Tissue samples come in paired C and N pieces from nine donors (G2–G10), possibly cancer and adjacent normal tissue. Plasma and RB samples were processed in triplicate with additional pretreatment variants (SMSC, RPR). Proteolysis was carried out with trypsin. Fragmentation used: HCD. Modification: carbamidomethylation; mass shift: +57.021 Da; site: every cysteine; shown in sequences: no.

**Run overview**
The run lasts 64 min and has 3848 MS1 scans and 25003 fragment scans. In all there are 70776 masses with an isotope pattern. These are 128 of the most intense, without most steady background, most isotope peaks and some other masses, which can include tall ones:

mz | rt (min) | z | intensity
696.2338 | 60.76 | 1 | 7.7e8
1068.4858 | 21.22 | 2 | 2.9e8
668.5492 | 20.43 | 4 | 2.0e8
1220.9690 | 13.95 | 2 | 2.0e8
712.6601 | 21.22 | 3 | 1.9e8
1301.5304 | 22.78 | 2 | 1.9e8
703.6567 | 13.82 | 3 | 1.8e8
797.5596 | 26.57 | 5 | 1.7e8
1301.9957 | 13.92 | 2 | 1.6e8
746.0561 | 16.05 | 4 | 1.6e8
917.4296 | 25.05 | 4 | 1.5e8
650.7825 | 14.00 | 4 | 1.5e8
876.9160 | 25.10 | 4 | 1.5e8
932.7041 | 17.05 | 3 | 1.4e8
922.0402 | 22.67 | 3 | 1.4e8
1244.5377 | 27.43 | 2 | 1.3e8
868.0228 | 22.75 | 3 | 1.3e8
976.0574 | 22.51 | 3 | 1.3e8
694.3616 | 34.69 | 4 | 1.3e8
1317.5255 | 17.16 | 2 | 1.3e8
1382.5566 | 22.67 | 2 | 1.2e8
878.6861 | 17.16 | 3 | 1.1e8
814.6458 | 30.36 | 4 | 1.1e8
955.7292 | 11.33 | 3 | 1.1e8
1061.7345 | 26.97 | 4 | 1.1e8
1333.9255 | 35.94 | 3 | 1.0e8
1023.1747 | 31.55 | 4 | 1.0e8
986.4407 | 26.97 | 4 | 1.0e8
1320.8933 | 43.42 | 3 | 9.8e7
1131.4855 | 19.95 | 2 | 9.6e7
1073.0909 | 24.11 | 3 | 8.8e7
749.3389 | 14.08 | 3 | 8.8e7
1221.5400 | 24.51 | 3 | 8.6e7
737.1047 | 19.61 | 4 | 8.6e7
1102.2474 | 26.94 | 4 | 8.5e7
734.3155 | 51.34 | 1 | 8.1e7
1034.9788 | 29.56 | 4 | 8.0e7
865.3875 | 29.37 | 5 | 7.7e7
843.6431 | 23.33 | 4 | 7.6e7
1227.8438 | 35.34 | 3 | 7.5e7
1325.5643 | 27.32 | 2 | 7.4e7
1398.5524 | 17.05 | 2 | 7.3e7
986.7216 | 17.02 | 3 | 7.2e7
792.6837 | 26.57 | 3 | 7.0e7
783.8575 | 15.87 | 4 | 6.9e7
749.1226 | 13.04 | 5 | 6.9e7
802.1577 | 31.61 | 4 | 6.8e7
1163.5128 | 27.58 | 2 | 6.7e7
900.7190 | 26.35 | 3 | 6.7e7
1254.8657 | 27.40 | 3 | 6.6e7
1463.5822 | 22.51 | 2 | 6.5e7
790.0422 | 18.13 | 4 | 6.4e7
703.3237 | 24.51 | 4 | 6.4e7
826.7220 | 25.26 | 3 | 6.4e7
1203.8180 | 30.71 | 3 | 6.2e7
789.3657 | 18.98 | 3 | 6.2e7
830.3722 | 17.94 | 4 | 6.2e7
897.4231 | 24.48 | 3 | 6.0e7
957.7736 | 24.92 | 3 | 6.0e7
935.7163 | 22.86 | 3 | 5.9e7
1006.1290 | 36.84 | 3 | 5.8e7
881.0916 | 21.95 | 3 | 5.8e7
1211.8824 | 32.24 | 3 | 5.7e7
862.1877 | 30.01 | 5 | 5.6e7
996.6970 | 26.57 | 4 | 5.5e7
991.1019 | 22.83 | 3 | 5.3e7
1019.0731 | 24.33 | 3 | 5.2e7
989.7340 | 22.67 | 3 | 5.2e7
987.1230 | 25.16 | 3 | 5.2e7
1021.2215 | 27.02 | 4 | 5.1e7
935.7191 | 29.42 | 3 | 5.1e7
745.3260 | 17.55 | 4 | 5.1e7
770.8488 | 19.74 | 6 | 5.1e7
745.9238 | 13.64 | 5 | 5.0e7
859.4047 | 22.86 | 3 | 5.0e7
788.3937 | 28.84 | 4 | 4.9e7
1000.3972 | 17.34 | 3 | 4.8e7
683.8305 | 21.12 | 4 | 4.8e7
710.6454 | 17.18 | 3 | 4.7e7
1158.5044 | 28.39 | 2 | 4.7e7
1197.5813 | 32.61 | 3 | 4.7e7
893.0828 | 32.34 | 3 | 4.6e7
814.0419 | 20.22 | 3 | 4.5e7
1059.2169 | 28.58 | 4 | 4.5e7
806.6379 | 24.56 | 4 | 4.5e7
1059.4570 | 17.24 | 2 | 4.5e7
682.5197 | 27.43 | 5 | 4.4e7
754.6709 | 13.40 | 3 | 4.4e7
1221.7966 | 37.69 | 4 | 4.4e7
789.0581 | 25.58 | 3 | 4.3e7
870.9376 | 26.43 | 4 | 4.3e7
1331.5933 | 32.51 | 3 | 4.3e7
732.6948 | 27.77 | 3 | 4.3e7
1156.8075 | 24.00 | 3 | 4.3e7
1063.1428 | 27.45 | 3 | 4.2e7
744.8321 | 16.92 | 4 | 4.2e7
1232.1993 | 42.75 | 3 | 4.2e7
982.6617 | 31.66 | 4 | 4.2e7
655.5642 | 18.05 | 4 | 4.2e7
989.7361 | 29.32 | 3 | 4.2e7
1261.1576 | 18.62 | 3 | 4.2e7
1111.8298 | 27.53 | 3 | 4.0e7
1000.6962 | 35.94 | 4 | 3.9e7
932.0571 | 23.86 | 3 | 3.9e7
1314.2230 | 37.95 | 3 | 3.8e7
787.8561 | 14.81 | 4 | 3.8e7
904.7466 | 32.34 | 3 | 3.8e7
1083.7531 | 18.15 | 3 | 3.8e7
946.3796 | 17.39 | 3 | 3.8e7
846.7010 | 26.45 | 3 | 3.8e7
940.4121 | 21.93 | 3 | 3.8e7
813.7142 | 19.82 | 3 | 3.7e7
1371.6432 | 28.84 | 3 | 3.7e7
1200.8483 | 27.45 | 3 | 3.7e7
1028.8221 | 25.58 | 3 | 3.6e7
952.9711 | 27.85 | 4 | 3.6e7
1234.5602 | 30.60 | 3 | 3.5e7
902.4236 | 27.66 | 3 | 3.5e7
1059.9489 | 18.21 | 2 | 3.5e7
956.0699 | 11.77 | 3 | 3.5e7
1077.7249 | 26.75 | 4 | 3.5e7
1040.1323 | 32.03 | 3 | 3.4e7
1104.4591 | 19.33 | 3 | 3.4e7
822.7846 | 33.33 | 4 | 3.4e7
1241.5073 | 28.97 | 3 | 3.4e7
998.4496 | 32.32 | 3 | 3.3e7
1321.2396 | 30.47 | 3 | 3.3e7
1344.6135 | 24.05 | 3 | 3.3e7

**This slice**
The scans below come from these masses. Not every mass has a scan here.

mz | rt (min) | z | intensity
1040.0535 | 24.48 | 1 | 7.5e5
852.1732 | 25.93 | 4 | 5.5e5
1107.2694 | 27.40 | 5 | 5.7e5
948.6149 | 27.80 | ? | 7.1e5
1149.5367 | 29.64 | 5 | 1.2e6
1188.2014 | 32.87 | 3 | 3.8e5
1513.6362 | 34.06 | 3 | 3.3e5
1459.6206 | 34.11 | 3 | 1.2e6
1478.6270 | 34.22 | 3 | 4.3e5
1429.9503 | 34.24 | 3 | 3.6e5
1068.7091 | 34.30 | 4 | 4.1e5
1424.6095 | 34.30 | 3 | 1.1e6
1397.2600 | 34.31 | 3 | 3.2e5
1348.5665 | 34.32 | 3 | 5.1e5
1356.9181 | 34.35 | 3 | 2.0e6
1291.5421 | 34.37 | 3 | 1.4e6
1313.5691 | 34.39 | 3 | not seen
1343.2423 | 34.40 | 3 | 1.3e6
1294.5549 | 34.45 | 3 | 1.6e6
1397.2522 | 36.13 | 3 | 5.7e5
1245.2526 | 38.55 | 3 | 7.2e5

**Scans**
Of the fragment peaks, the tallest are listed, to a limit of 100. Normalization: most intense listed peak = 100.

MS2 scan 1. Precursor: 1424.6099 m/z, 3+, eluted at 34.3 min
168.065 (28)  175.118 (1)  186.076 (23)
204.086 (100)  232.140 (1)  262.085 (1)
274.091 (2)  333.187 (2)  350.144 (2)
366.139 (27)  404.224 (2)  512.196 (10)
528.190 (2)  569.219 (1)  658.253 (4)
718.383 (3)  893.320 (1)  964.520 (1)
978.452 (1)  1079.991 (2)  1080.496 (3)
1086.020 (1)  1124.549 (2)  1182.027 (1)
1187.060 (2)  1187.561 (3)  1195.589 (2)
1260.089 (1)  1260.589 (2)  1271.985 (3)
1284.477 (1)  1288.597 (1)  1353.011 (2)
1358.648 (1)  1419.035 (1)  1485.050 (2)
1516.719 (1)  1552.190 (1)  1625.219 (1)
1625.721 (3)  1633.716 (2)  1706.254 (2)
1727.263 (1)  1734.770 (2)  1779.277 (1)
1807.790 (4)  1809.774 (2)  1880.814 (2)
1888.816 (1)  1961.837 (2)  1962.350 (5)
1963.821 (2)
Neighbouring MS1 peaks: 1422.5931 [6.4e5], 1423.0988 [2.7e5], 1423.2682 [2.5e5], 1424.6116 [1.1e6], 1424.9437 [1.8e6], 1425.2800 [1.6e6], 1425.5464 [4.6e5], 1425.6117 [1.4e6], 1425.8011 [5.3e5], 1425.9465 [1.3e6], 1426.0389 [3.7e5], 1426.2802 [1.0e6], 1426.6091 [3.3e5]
Match: ITPNNNGTYACFVSNLATGR carrying about 2102 Da of N-glycan of unsettled composition
Confidence in the match: 0.90
Could also be: nothing close
Interpreted peaks:
* 204.086 = ox HexNAc
* 168.065 = ox HexNAc-2H2O
* 366.139 = ox HexHexNAc
* 186.076 = ox HexNAc-H2O
* 512.196 = ox HexHexNAcFuc
* 1187.561 = Y1++ 13C
* 718.383 = y7
* 528.190 = ox Hex2HexNAc
* 1195.589 = y11
* 1187.060 = Y1++
* 1260.589 = Y1+Fuc++ 13C
* 404.224 = y4
* 1124.549 = y10
* 333.187 = y3
* 1358.648 = y12
* 232.140 = y2
* 1288.597 = Y2++
* 1516.719 = y14
* 978.452 = y18++
* 964.520 = y9
* 1260.089 = Y1+Fuc++
* 175.118 = y1

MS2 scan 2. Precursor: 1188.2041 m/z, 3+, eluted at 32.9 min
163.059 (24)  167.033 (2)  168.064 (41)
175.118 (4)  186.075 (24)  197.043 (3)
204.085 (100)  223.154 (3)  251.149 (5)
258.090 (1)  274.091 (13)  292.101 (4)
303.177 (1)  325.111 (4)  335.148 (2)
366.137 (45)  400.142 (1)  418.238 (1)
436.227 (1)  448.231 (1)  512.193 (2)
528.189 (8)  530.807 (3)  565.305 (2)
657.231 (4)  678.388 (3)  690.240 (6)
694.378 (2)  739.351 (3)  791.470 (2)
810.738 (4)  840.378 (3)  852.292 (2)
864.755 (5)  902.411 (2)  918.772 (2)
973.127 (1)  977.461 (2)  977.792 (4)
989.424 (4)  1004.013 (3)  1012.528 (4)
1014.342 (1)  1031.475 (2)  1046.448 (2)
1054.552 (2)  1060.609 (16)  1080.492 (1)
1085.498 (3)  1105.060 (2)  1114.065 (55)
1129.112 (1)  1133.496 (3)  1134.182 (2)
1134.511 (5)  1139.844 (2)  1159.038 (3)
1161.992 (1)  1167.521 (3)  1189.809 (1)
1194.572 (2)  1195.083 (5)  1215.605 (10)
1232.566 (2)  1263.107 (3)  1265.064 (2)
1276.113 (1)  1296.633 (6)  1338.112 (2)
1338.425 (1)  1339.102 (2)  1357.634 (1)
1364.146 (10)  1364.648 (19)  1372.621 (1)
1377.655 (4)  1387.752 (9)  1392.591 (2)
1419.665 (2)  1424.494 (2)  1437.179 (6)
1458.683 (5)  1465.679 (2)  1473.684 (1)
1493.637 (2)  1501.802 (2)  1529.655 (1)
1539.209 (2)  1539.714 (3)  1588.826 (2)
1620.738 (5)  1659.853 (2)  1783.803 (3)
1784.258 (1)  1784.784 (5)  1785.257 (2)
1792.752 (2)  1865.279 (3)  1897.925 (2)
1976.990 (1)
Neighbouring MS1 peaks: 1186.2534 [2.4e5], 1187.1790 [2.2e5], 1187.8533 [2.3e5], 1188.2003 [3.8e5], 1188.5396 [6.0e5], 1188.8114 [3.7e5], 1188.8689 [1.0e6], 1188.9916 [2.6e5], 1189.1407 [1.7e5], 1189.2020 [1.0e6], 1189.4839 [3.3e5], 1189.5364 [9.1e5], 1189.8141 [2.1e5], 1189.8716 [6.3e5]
Match: LANDTLIYFTSDQGAHVEEVSSK with an N-glycan of about 1038 Da, composition not settled
Confidence in the match: 0.90
Could also be: nothing close
Interpreted peaks:
* 204.085 = ox HexNAc
* 366.137 = ox HexHexNAc
* 168.064 = ox HexNAc-2H2O
* 186.075 = ox HexNAc-H2O
* 1364.648 = Y1++ 13C
* 1364.146 = Y1++
* 528.189 = ox Hex2HexNAc
* 1437.179 = Y1+Fuc++
* 1620.738 = y15
* 977.792 = Y2+++ 13C
* 1539.714 = b14
* 1783.803 = y16
* 1085.498 = Y4+++
* 1465.679 = b13-NH3
* 977.461 = Y2+++
* 1031.475 = Y3+++
* 512.193 = ox HexHexNAcFuc
* 1372.621 = y13
* 1473.684 = y14

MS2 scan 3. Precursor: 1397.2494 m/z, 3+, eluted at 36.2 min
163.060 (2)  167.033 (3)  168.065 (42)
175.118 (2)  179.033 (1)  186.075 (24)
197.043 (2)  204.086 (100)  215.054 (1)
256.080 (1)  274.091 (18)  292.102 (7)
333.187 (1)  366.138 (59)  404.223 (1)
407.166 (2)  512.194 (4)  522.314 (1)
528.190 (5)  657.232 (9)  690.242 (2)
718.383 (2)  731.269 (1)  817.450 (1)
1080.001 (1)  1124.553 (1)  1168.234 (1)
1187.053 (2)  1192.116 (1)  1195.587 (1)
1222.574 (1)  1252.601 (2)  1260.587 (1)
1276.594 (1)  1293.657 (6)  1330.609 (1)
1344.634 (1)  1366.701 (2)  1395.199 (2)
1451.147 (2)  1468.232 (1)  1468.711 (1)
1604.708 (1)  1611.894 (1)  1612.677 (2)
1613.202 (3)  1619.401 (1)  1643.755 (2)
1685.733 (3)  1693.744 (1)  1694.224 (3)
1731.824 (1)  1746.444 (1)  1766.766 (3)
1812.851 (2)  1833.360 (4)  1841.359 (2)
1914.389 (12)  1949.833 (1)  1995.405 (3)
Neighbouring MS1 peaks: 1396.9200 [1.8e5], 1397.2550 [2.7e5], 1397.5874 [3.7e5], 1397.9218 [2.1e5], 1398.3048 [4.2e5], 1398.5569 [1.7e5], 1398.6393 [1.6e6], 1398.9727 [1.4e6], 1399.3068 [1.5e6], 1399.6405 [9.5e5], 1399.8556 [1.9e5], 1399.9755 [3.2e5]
Match: no reliable match

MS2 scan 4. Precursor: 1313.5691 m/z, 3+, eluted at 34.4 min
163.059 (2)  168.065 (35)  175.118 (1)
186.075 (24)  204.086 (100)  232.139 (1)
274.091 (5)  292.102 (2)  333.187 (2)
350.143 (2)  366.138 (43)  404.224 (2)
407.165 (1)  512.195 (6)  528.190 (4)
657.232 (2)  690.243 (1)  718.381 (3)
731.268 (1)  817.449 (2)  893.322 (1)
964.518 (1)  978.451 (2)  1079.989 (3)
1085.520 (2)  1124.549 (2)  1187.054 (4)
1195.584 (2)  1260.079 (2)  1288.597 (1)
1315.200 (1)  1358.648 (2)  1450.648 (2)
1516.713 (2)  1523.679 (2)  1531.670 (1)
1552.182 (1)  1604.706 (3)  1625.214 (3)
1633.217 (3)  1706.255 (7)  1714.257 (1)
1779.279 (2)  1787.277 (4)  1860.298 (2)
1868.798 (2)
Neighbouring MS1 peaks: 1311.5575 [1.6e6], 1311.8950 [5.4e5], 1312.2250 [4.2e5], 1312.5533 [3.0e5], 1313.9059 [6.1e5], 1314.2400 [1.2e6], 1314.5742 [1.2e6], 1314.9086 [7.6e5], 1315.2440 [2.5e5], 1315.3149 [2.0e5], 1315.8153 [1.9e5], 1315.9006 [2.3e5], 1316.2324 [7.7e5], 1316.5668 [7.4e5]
Match: ITPNNNGTYACFVSNLATGR plus an N-glycan near 1769 Da; its composition is open
Confidence in the match: 0.90
Could also be: nothing close
Interpreted peaks:
* 204.086 = ox HexNAc
* 366.138 = ox HexHexNAc
* 168.065 = ox HexNAc-2H2O
* 186.075 = ox HexNAc-H2O
* 512.195 = ox HexHexNAcFuc
* 528.190 = ox Hex2HexNAc
* 1187.054 = Y1++
* 718.381 = y7
* 1124.549 = y10
* 1195.584 = y11
* 1358.648 = y12
* 1450.648 = Y4++
* 333.187 = y3
* 1260.079 = Y1+Fuc++
* 1085.520 = Y0++
* 404.224 = y4
* 978.451 = y18++
* 1516.713 = y14
* 817.449 = y8
* 1531.670 = Y5++
* 232.139 = y2
* 964.518 = y9
* 1288.597 = Y2++
* 175.118 = y1

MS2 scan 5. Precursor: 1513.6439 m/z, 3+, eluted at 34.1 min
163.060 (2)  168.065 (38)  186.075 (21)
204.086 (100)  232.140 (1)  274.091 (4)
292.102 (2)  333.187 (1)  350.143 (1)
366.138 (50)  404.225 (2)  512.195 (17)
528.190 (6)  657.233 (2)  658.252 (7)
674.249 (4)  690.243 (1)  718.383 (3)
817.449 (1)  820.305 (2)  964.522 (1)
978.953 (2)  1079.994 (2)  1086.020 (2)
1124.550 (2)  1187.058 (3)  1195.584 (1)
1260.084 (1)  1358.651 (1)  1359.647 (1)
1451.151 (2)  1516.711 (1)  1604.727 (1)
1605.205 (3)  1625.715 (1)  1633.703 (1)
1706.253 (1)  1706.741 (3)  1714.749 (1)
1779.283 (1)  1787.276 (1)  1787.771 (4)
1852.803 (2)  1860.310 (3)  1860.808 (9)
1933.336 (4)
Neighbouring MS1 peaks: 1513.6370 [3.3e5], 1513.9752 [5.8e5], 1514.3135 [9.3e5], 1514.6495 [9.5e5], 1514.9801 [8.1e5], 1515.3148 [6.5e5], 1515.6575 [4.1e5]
Match: ITPNNNGTYACFVSNLATGR plus an N-glycan near 2368 Da; its composition is open, taking the precursor as the M+1 isotope peak
Confidence in the match: 0.90
Could also be: nothing close
Interpreted peaks:
* 204.086 = ox HexNAc
* 366.138 = ox HexHexNAc
* 168.065 = ox HexNAc-2H2O
* 186.075 = ox HexNAc-H2O
* 512.195 = ox HexHexNAcFuc
* 528.190 = ox Hex2HexNAc
* 274.091 = ox NeuAc-H2O
* 1187.058 = Y1++
* 718.383 = y7
* 657.233 = ox HexHexNAcNeuAc
* 292.102 = ox NeuAc
* 1124.550 = y10
* 404.225 = y4
* 1260.084 = Y1+Fuc++
* 1195.584 = y11
* 333.187 = y3
* 1359.647 = y12 13C
* 232.140 = y2
* 1358.651 = y12
* 964.522 = y9
* 817.449 = y8
* 1516.711 = y14

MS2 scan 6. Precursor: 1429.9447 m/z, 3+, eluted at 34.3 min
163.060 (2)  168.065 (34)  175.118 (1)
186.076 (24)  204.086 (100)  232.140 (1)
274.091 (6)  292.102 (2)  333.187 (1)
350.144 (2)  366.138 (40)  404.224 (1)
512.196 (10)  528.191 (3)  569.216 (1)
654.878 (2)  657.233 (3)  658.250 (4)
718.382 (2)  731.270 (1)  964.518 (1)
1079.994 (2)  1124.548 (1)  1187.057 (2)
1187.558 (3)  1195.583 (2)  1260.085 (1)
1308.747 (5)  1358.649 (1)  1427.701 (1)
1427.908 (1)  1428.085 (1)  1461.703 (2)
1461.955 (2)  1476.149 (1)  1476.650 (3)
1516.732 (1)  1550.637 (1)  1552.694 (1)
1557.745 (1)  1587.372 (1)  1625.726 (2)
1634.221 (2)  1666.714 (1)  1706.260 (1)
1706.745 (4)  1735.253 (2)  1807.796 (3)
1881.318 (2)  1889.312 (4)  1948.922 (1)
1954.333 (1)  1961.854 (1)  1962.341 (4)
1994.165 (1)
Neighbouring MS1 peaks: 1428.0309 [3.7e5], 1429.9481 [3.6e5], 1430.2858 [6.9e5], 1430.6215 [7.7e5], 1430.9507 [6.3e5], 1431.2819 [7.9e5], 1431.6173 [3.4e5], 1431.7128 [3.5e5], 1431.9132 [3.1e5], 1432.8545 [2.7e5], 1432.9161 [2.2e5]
Match: ITPNNNGTYACFVSNLATGR plus an N-glycan near 2118 Da; its composition is open
Confidence in the match: 0.90
Could also be: nothing close
Interpreted peaks:
* 204.086 = ox HexNAc
* 366.138 = ox HexHexNAc
* 168.065 = ox HexNAc-2H2O
* 186.076 = ox HexNAc-H2O
* 512.196 = ox HexHexNAcFuc
* 1187.558 = Y1++ 13C
* 528.191 = ox Hex2HexNAc
* 718.382 = y7
* 1195.583 = y11
* 1187.057 = Y1++
* 1358.649 = y12
* 175.118 = y1
* 1124.548 = y10
* 964.518 = y9
* 404.224 = y4
* 1260.085 = Y1+Fuc++
* 333.187 = y3
* 232.140 = y2

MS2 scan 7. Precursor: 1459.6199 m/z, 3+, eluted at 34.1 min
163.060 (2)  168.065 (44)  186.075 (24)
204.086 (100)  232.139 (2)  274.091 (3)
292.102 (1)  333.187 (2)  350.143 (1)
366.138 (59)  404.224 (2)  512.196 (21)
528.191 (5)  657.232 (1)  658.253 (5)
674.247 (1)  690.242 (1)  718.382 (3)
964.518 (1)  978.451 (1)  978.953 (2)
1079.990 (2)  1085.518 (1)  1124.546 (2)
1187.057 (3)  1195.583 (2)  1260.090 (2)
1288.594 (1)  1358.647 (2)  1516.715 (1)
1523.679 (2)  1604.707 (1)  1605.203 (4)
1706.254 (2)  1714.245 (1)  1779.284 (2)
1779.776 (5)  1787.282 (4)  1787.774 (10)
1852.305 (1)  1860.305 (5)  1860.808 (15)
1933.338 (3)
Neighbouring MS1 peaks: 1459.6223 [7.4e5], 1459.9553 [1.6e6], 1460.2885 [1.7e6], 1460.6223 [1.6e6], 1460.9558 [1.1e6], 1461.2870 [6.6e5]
Match: ITPNNNGTYACFVSNLATGR, glycosylated (about 2206 Da of glycan, composition uncertain), taking the precursor as the M+1 isotope peak
Confidence in the match: 0.90
Could also be: nothing close
Interpreted peaks:
* 204.086 = ox HexNAc
* 366.138 = ox HexHexNAc
* 168.065 = ox HexNAc-2H2O
* 186.075 = ox HexNAc-H2O
* 512.196 = ox HexHexNAcFuc
* 528.191 = ox Hex2HexNAc
* 718.382 = y7
* 1187.057 = Y1++
* 274.091 = ox NeuAc-H2O
* 1124.546 = y10
* 404.224 = y4
* 1195.583 = y11
* 1260.090 = Y1+Fuc++
* 333.187 = y3
* 978.953 = y18++ 13C
* 232.139 = y2
* 1358.647 = y12
* 964.518 = y9
* 657.232 = ox HexHexNAcNeuAc
* 1516.715 = y14
* 1085.518 = Y0++
* 1288.594 = Y2++
* 292.102 = ox NeuAc
* 978.451 = y18++

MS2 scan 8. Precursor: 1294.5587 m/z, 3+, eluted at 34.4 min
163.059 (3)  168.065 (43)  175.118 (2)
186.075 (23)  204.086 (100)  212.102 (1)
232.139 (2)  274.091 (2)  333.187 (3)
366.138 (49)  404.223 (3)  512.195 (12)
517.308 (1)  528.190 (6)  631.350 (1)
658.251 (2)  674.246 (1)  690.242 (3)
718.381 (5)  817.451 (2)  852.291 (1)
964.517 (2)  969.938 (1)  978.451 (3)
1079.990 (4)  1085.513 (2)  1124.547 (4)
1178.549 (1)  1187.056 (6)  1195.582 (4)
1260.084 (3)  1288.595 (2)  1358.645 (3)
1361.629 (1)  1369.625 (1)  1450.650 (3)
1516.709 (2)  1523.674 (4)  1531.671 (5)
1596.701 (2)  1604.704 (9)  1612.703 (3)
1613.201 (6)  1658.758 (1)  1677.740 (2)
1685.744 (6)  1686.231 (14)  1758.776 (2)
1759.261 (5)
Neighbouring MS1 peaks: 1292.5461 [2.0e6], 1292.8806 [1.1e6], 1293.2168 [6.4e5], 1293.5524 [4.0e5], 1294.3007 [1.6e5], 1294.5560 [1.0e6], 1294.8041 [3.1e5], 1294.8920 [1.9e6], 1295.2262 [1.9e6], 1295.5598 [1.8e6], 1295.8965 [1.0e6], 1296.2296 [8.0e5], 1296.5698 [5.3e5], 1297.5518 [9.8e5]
Match: ITPNNNGTYACFVSNLATGR, glycosylated (about 1712 Da of glycan, composition uncertain)
Confidence in the match: 0.90
Could also be: nothing close
Interpreted peaks:
* 204.086 = ox HexNAc
* 366.138 = ox HexHexNAc
* 168.065 = ox HexNAc-2H2O
* 186.075 = ox HexNAc-H2O
* 512.195 = ox HexHexNAcFuc
* 1187.056 = Y1++
* 528.190 = ox Hex2HexNAc
* 1531.671 = Y5++
* 718.381 = y7
* 1195.582 = y11
* 1124.547 = y10
* 1358.645 = y12
* 1260.084 = Y1+Fuc++
* 978.451 = y18++
* 1450.650 = Y4++
* 333.187 = y3
* 404.223 = y4
* 1516.709 = y14
* 1085.513 = Y0++
* 964.517 = y9
* 232.139 = y2
* 1288.595 = Y2++
* 175.118 = y1
* 817.451 = y8
* 212.102 = int PN
* 969.938 = y18-NH3++
* 1361.629 = Y2+Fuc++
* 1369.625 = Y3++
* 517.308 = y5
* 1178.549 = y11-NH3
* 631.350 = y6

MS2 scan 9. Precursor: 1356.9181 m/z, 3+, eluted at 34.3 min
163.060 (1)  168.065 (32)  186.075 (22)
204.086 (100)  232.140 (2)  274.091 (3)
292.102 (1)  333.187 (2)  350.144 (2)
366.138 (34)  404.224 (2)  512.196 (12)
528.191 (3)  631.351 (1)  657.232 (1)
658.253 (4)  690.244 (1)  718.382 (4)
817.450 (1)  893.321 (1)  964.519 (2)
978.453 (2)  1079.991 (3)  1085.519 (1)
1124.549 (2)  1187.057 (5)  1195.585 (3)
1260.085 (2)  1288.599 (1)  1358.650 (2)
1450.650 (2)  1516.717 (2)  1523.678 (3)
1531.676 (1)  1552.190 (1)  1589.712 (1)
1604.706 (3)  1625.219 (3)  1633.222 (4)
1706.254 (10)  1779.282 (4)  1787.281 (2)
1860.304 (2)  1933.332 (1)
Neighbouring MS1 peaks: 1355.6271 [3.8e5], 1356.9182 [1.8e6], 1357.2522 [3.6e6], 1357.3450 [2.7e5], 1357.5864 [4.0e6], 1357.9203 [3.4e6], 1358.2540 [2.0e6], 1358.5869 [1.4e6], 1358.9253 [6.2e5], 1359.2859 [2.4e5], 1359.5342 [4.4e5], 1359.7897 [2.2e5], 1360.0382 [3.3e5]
Match: ITPNNN(+1897.68)GTYACFVSNLATGR via the M+1 peak
Confidence in the match: 0.90
Could also be: nothing close
Interpreted peaks:
* 204.086 = ox HexNAc
* 366.138 = ox HexHexNAc
* 168.065 = ox HexNAc-2H2O
* 186.075 = ox HexNAc-H2O
* 512.196 = ox HexHexNAcFuc
* 1187.057 = Y1++
* 718.382 = y7
* 528.191 = ox Hex2HexNAc
* 274.091 = ox NeuAc-H2O
* 1195.585 = y11
* 1358.650 = y12
* 1124.549 = y10
* 404.224 = y4
* 1260.085 = Y1+Fuc++
* 333.187 = y3
* 1516.717 = y14
* 978.453 = y18++
* 1450.650 = Y4++
* 232.140 = y2
* 964.519 = y9
* 657.232 = ox HexHexNAcNeuAc
* 1085.519 = Y0++
* 1288.599 = Y2++
* 817.450 = y8
* 1531.676 = Y5++
* 292.102 = ox NeuAc
* 631.351 = y6

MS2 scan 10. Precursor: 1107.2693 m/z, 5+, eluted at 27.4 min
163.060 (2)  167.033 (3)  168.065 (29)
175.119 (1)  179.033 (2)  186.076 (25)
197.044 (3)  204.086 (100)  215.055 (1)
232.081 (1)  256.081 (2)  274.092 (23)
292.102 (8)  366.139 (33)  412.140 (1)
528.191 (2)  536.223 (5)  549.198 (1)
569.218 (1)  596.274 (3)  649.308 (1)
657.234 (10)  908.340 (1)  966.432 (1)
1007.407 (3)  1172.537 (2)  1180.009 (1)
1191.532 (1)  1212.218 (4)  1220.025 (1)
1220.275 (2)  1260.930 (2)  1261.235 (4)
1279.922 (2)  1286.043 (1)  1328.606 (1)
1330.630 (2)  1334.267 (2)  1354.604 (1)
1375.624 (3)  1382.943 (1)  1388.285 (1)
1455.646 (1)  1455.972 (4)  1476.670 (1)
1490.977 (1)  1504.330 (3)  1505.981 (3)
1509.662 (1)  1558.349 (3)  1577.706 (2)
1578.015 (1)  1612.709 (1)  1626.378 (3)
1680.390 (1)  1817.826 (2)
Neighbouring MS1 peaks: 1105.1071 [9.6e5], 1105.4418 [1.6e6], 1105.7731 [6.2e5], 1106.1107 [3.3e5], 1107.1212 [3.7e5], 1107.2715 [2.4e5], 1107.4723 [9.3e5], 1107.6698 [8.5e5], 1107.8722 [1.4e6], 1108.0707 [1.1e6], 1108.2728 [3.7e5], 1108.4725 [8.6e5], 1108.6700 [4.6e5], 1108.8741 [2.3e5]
Match: unidentified

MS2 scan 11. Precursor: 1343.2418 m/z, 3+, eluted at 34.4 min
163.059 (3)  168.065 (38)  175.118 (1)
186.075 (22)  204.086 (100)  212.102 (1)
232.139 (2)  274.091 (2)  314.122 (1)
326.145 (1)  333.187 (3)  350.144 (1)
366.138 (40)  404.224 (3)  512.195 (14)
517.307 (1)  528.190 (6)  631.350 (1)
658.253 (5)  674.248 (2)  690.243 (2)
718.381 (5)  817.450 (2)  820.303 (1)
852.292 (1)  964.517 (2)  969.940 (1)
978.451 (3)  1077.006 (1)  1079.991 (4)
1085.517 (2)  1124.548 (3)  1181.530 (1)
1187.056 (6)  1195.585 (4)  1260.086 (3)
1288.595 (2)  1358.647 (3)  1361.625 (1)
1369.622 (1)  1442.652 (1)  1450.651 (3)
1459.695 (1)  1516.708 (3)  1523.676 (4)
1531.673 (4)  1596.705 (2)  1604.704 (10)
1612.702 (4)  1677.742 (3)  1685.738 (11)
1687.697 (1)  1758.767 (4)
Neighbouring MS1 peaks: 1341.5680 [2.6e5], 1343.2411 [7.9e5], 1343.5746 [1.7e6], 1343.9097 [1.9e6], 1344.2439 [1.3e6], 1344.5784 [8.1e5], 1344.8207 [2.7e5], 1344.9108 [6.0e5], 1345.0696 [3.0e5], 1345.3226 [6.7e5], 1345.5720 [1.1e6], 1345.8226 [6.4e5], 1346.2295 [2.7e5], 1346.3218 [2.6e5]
Match: ITPNNNGTYACFVSNLATGR, glycosylated (about 1858 Da of glycan, composition uncertain)
Confidence in the match: 0.90
Could also be: nothing close
Interpreted peaks:
* 204.086 = ox HexNAc
* 366.138 = ox HexHexNAc
* 168.065 = ox HexNAc-2H2O
* 186.075 = ox HexNAc-H2O
* 512.195 = ox HexHexNAcFuc
* 528.190 = ox Hex2HexNAc
* 1187.056 = Y1++
* 718.381 = y7
* 1195.585 = y11
* 1531.673 = Y5++
* 1124.548 = y10
* 978.451 = y18++
* 1260.086 = Y1+Fuc++
* 1358.647 = y12
* 1450.651 = Y4++
* 333.187 = y3
* 404.224 = y4
* 1516.708 = y14
* 232.139 = y2
* 964.517 = y9
* 1085.517 = Y0++
* 1288.595 = Y2++
* 817.450 = y8
* 1361.625 = Y2+Fuc++
* 212.102 = int PN
* 175.118 = y1
* 1369.622 = Y3++
* 969.940 = y18-NH3++
* 631.350 = y6
* 517.307 = y5
* 326.145 = int PNN
* 1459.695 = y13

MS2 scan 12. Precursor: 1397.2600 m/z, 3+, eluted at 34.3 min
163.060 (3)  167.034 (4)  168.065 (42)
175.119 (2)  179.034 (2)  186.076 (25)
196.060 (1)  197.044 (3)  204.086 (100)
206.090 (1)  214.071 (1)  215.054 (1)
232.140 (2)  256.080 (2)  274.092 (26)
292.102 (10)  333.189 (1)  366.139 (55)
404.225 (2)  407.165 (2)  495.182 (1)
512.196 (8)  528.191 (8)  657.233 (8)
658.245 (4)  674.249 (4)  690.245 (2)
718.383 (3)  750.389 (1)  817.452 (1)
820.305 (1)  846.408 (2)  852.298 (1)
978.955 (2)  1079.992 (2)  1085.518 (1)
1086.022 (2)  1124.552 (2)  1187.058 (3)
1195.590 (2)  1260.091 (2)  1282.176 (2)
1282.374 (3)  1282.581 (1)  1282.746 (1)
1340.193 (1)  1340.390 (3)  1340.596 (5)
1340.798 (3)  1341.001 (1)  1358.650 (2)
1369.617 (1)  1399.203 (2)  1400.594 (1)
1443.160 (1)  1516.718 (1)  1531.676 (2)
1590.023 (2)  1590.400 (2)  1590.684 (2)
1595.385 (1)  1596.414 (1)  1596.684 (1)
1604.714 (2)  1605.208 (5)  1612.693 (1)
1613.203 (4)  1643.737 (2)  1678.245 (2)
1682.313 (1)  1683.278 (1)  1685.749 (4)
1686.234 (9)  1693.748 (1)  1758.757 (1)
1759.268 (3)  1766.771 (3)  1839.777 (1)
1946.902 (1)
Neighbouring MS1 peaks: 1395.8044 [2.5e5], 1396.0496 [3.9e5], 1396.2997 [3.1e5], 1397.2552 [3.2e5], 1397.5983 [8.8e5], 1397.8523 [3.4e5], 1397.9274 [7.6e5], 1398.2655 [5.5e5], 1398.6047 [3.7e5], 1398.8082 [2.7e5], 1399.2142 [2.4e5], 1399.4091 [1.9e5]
Match: ITPNNN(+2018.71)GTYACFVSNLATGR via the M+1 peak
Confidence in the match: 0.90
Could also be: nothing close
Interpreted peaks:
* 204.086 = ox HexNAc
* 366.139 = ox HexHexNAc
* 168.065 = ox HexNAc-2H2O
* 274.092 = ox NeuAc-H2O
* 186.076 = ox HexNAc-H2O
* 292.102 = ox NeuAc
* 512.196 = ox HexHexNAcFuc
* 657.233 = ox HexHexNAcNeuAc
* 528.191 = ox Hex2HexNAc
* 1187.058 = Y1++
* 718.383 = y7
* 1086.022 = Y0++ 13C
* 232.140 = y2
* 1531.676 = Y5++
* 1195.590 = y11
* 1124.552 = y10
* 1358.650 = y12
* 404.225 = y4
* 175.119 = y1
* 1260.091 = Y1+Fuc++
* 333.189 = y3
* 1516.718 = y14
* 1369.617 = Y3++
* 1085.518 = Y0++
* 817.452 = y8

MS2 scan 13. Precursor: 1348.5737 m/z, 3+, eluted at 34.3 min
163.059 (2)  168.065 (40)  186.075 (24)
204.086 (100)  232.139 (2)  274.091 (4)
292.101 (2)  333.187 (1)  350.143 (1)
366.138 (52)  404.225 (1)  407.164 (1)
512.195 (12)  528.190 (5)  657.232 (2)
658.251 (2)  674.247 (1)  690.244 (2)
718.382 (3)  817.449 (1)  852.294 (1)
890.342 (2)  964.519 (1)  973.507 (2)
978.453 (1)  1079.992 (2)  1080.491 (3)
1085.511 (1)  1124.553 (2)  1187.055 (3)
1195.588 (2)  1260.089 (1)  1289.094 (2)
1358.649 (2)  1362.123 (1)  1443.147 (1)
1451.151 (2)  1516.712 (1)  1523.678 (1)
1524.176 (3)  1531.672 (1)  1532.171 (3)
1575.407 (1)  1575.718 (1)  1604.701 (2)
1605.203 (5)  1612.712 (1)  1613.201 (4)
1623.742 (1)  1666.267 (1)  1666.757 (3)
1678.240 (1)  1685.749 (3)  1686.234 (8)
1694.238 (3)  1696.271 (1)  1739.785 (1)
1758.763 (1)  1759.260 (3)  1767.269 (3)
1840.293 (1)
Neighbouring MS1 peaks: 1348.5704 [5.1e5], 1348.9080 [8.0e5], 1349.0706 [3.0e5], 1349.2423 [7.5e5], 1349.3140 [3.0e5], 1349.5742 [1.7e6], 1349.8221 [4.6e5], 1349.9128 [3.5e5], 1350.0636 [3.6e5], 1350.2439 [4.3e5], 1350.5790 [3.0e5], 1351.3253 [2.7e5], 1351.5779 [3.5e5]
Match: ITPNNNGTYACFVSNLATGR with an N-glycan of about 1874 Da, composition not settled
Confidence in the match: 0.90
Could also be: nothing close
Interpreted peaks:
* 204.086 = ox HexNAc
* 366.138 = ox HexHexNAc
* 168.065 = ox HexNAc-2H2O
* 186.075 = ox HexNAc-H2O
* 512.195 = ox HexHexNAcFuc
* 528.190 = ox Hex2HexNAc
* 1532.171 = Y5++ 13C
* 1187.055 = Y1++
* 718.382 = y7
* 1195.588 = y11
* 1358.649 = y12
* 1124.553 = y10
* 232.139 = y2
* 333.187 = y3
* 1531.672 = Y5++
* 404.225 = y4
* 1516.712 = y14
* 964.519 = y9
* 978.453 = y18++
* 817.449 = y8
* 1085.511 = Y0++
* 1260.089 = Y1+Fuc++

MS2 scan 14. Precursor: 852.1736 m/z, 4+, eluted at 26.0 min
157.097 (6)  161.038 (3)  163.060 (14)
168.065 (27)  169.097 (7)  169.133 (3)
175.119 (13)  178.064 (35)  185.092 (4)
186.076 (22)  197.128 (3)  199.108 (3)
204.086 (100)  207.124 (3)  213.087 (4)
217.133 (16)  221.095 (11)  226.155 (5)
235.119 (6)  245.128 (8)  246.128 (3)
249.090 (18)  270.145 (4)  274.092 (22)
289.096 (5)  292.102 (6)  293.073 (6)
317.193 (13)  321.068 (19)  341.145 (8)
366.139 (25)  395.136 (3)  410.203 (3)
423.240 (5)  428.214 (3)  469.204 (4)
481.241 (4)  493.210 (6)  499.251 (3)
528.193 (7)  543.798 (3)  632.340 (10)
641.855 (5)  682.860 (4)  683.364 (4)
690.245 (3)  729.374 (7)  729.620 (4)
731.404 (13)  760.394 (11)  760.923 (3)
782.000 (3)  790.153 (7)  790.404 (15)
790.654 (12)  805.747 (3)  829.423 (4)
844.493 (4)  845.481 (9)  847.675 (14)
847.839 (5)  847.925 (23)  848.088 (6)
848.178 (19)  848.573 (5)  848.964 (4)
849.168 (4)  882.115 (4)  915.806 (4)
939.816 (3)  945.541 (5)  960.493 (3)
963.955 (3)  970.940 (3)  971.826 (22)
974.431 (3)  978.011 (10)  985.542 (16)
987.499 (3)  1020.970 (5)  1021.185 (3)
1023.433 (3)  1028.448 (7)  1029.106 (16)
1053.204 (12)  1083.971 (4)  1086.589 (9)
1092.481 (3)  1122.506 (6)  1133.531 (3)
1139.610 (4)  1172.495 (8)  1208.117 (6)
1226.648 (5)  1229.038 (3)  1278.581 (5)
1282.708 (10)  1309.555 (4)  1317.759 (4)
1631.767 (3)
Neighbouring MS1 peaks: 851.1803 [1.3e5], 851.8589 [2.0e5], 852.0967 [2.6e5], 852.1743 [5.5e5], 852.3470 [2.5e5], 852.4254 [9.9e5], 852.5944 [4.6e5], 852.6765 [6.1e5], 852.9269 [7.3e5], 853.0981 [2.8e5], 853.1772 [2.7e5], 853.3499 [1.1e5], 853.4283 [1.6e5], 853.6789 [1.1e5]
Match: M(+15.99)TPFPATSAAPEPHPSTSTAQPVTPKPTSQATR
Confidence in the match: 0.90
Could also be: nothing close
Interpreted peaks:
* 847.925 = precursor-NH3++++
* 971.826 = y29+++
* 848.178 = precursor-NH3++++ 13C
* 249.090 = b2
* 985.542 = y9
* 790.404 = y31++++ 13C
* 847.675 = precursor-H2O++++
* 175.119 = y1
* 790.654 = y31++++ 13C2
* 1053.204 = y31+++
* 760.394 = y7
* 221.095 = a2
* 1282.708 = y12
* 978.011 = y19++
* 1086.589 = y10
* 790.153 = y31++++
* 493.210 = b4
* 1208.117 = y23++
* 641.855 = y12++
* 882.115 = y26+++
* 915.806 = y27+++
* 270.145 = int PAT
* 829.423 = y24+++
* 185.092 = b2-CH4SO
* 543.798 = y10++
* 499.251 = int PATSAA
* 805.747 = y23+++
* 428.214 = int PATSA

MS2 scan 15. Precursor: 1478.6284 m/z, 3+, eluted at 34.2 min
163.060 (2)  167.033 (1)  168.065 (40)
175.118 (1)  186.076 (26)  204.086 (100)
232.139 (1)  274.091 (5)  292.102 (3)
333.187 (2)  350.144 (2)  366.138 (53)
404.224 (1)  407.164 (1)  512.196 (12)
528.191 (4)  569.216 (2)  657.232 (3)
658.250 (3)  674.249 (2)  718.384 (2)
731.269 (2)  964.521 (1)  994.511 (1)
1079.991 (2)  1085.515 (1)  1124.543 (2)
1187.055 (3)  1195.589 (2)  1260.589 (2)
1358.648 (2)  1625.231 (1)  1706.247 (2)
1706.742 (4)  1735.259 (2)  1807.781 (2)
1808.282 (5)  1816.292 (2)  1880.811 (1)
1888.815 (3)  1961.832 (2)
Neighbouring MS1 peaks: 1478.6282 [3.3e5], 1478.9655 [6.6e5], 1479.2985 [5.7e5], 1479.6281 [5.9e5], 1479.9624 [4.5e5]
Match: ITPNNN(+2262.81)GTYACFVSNLATGR via the M+1 peak
Confidence in the match: 0.90
Could also be: nothing close
Interpreted peaks:
* 204.086 = ox HexNAc
* 366.138 = ox HexHexNAc
* 168.065 = ox HexNAc-2H2O
* 186.076 = ox HexNAc-H2O
* 512.196 = ox HexHexNAcFuc
* 274.091 = ox NeuAc-H2O
* 528.191 = ox Hex2HexNAc
* 657.232 = ox HexHexNAcNeuAc
* 292.102 = ox NeuAc
* 1187.055 = Y1++
* 718.384 = y7
* 1195.589 = y11
* 1124.543 = y10
* 333.187 = y3
* 1358.648 = y12
* 232.139 = y2
* 1085.515 = Y0++
* 175.118 = y1
* 964.521 = y9
* 404.224 = y4

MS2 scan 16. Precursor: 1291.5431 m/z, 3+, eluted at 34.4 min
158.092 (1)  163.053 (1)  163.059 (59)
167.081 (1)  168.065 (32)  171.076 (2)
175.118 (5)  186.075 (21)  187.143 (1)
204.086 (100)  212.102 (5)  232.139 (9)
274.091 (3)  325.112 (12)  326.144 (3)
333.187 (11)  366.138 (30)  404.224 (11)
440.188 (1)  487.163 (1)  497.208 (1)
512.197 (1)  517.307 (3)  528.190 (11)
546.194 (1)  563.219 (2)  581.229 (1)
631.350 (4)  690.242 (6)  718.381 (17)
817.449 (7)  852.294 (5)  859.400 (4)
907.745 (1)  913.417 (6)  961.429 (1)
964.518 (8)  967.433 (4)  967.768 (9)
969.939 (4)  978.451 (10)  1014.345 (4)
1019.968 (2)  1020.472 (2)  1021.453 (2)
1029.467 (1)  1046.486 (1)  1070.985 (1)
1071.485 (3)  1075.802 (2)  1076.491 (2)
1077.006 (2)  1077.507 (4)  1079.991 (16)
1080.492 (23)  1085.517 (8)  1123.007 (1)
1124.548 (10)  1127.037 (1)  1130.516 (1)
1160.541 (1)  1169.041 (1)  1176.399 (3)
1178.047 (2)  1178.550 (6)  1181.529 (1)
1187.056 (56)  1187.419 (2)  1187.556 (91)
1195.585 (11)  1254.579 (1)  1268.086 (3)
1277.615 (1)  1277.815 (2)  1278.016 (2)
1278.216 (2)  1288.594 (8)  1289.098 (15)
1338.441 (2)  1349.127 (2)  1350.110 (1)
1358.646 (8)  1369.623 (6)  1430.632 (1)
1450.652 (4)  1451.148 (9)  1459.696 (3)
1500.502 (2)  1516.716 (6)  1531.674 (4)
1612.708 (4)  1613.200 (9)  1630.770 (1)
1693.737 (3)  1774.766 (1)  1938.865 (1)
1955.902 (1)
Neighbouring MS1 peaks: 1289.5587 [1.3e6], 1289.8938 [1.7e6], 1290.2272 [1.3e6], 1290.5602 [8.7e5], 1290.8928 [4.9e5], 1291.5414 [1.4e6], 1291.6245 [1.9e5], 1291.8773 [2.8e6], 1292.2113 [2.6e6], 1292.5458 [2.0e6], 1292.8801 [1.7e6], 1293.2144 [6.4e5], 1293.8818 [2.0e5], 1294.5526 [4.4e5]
Match: ITPNNNGTYACFVSNLATGR with an N-glycan of about 1703 Da, composition not settled
Confidence in the match: 0.90
Could also be: nothing close
Interpreted peaks:
* 204.086 = ox HexNAc
* 1187.556 = Y1++ 13C
* 1187.056 = Y1++
* 168.065 = ox HexNAc-2H2O
* 366.138 = ox HexHexNAc
* 186.075 = ox HexNAc-H2O
* 718.381 = y7
* 1289.098 = Y2++ 13C
* 333.187 = y3
* 1195.585 = y11
* 404.224 = y4
* 528.190 = ox Hex2HexNAc
* 1124.548 = y10
* 978.451 = y18++
* 1451.148 = Y4++ 13C
* 232.139 = y2
* 967.768 = Y4+++ 13C
* 1358.646 = y12
* 1288.594 = Y2++
* 1085.517 = Y0++
* 964.518 = y9
* 817.449 = y8
* 913.417 = Y3+++
* 1178.550 = y11-NH3
* 1516.716 = y14
* 1369.623 = Y3++
* 212.102 = int PN
* 175.118 = y1
* 859.400 = Y2+++
* 969.939 = y18-NH3++
* 1450.652 = Y4++
* 631.350 = y6
* 1531.674 = Y5++
* 967.433 = Y4+++
* 326.144 = int PNN
* 517.307 = y5
* 1459.696 = y13
* 1021.453 = Y5+++
* 1020.472 = y19-H2O++ 13C
* 1019.968 = y19-H2O++
* 1955.902 = y18
* 440.188 = int PNNN
* 1029.467 = b10-NH3
* 187.143 = a2
* 1630.770 = y15
* 1046.486 = b10
* 158.092 = y1-NH3
* 497.208 = int PNNNG

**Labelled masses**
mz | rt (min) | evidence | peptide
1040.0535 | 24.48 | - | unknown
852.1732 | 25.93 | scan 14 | M(+15.99)TPFPATSAAPEPHPSTSTAQPVTPKPTSQATR
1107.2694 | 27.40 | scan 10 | unknown
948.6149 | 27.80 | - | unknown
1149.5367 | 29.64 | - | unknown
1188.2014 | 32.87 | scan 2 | LANDTLIYFTSDQGAHVEEVSSK carrying about 1038 Da of N-glycan of unsettled composition
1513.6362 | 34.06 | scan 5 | ITPNNNGTYACFVSNLATGR, glycosylated (about 2368 Da of glycan, composition uncertain), taking the precursor as the M+1 isotope peak
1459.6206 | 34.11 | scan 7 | ITPNNNGTYACFVSNLATGR plus an N-glycan near 2206 Da; its composition is open, taking the precursor as the M+1 isotope peak
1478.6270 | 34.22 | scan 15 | ITPNNN(+2262.81)GTYACFVSNLATGR via the M+1 peak
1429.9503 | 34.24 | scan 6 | ITPNNNGTYACFVSNLATGR, glycosylated (about 2118 Da of glycan, composition uncertain)
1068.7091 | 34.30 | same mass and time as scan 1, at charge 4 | ITPNNNGTYACFVSNLATGR, glycosylated (about 2102 Da of glycan, composition uncertain)
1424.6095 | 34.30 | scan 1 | ITPNNNGTYACFVSNLATGR carrying about 2102 Da of N-glycan of unsettled composition
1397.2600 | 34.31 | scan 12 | ITPNNN(+2018.71)GTYACFVSNLATGR via the M+1 peak
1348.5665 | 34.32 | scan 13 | ITPNNNGTYACFVSNLATGR with an N-glycan of about 1874 Da, composition not settled
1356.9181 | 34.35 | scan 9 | ITPNNN(+1897.68)GTYACFVSNLATGR via the M+1 peak
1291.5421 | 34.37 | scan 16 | ITPNNNGTYACFVSNLATGR, glycosylated (about 1703 Da of glycan, composition uncertain)
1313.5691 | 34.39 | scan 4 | ITPNNNGTYACFVSNLATGR carrying about 1769 Da of N-glycan of unsettled composition
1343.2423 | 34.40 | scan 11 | ITPNNNGTYACFVSNLATGR carrying about 1858 Da of N-glycan of unsettled composition
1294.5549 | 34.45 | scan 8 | ITPNNNGTYACFVSNLATGR carrying about 1712 Da of N-glycan of unsettled composition
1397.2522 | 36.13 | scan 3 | unknown
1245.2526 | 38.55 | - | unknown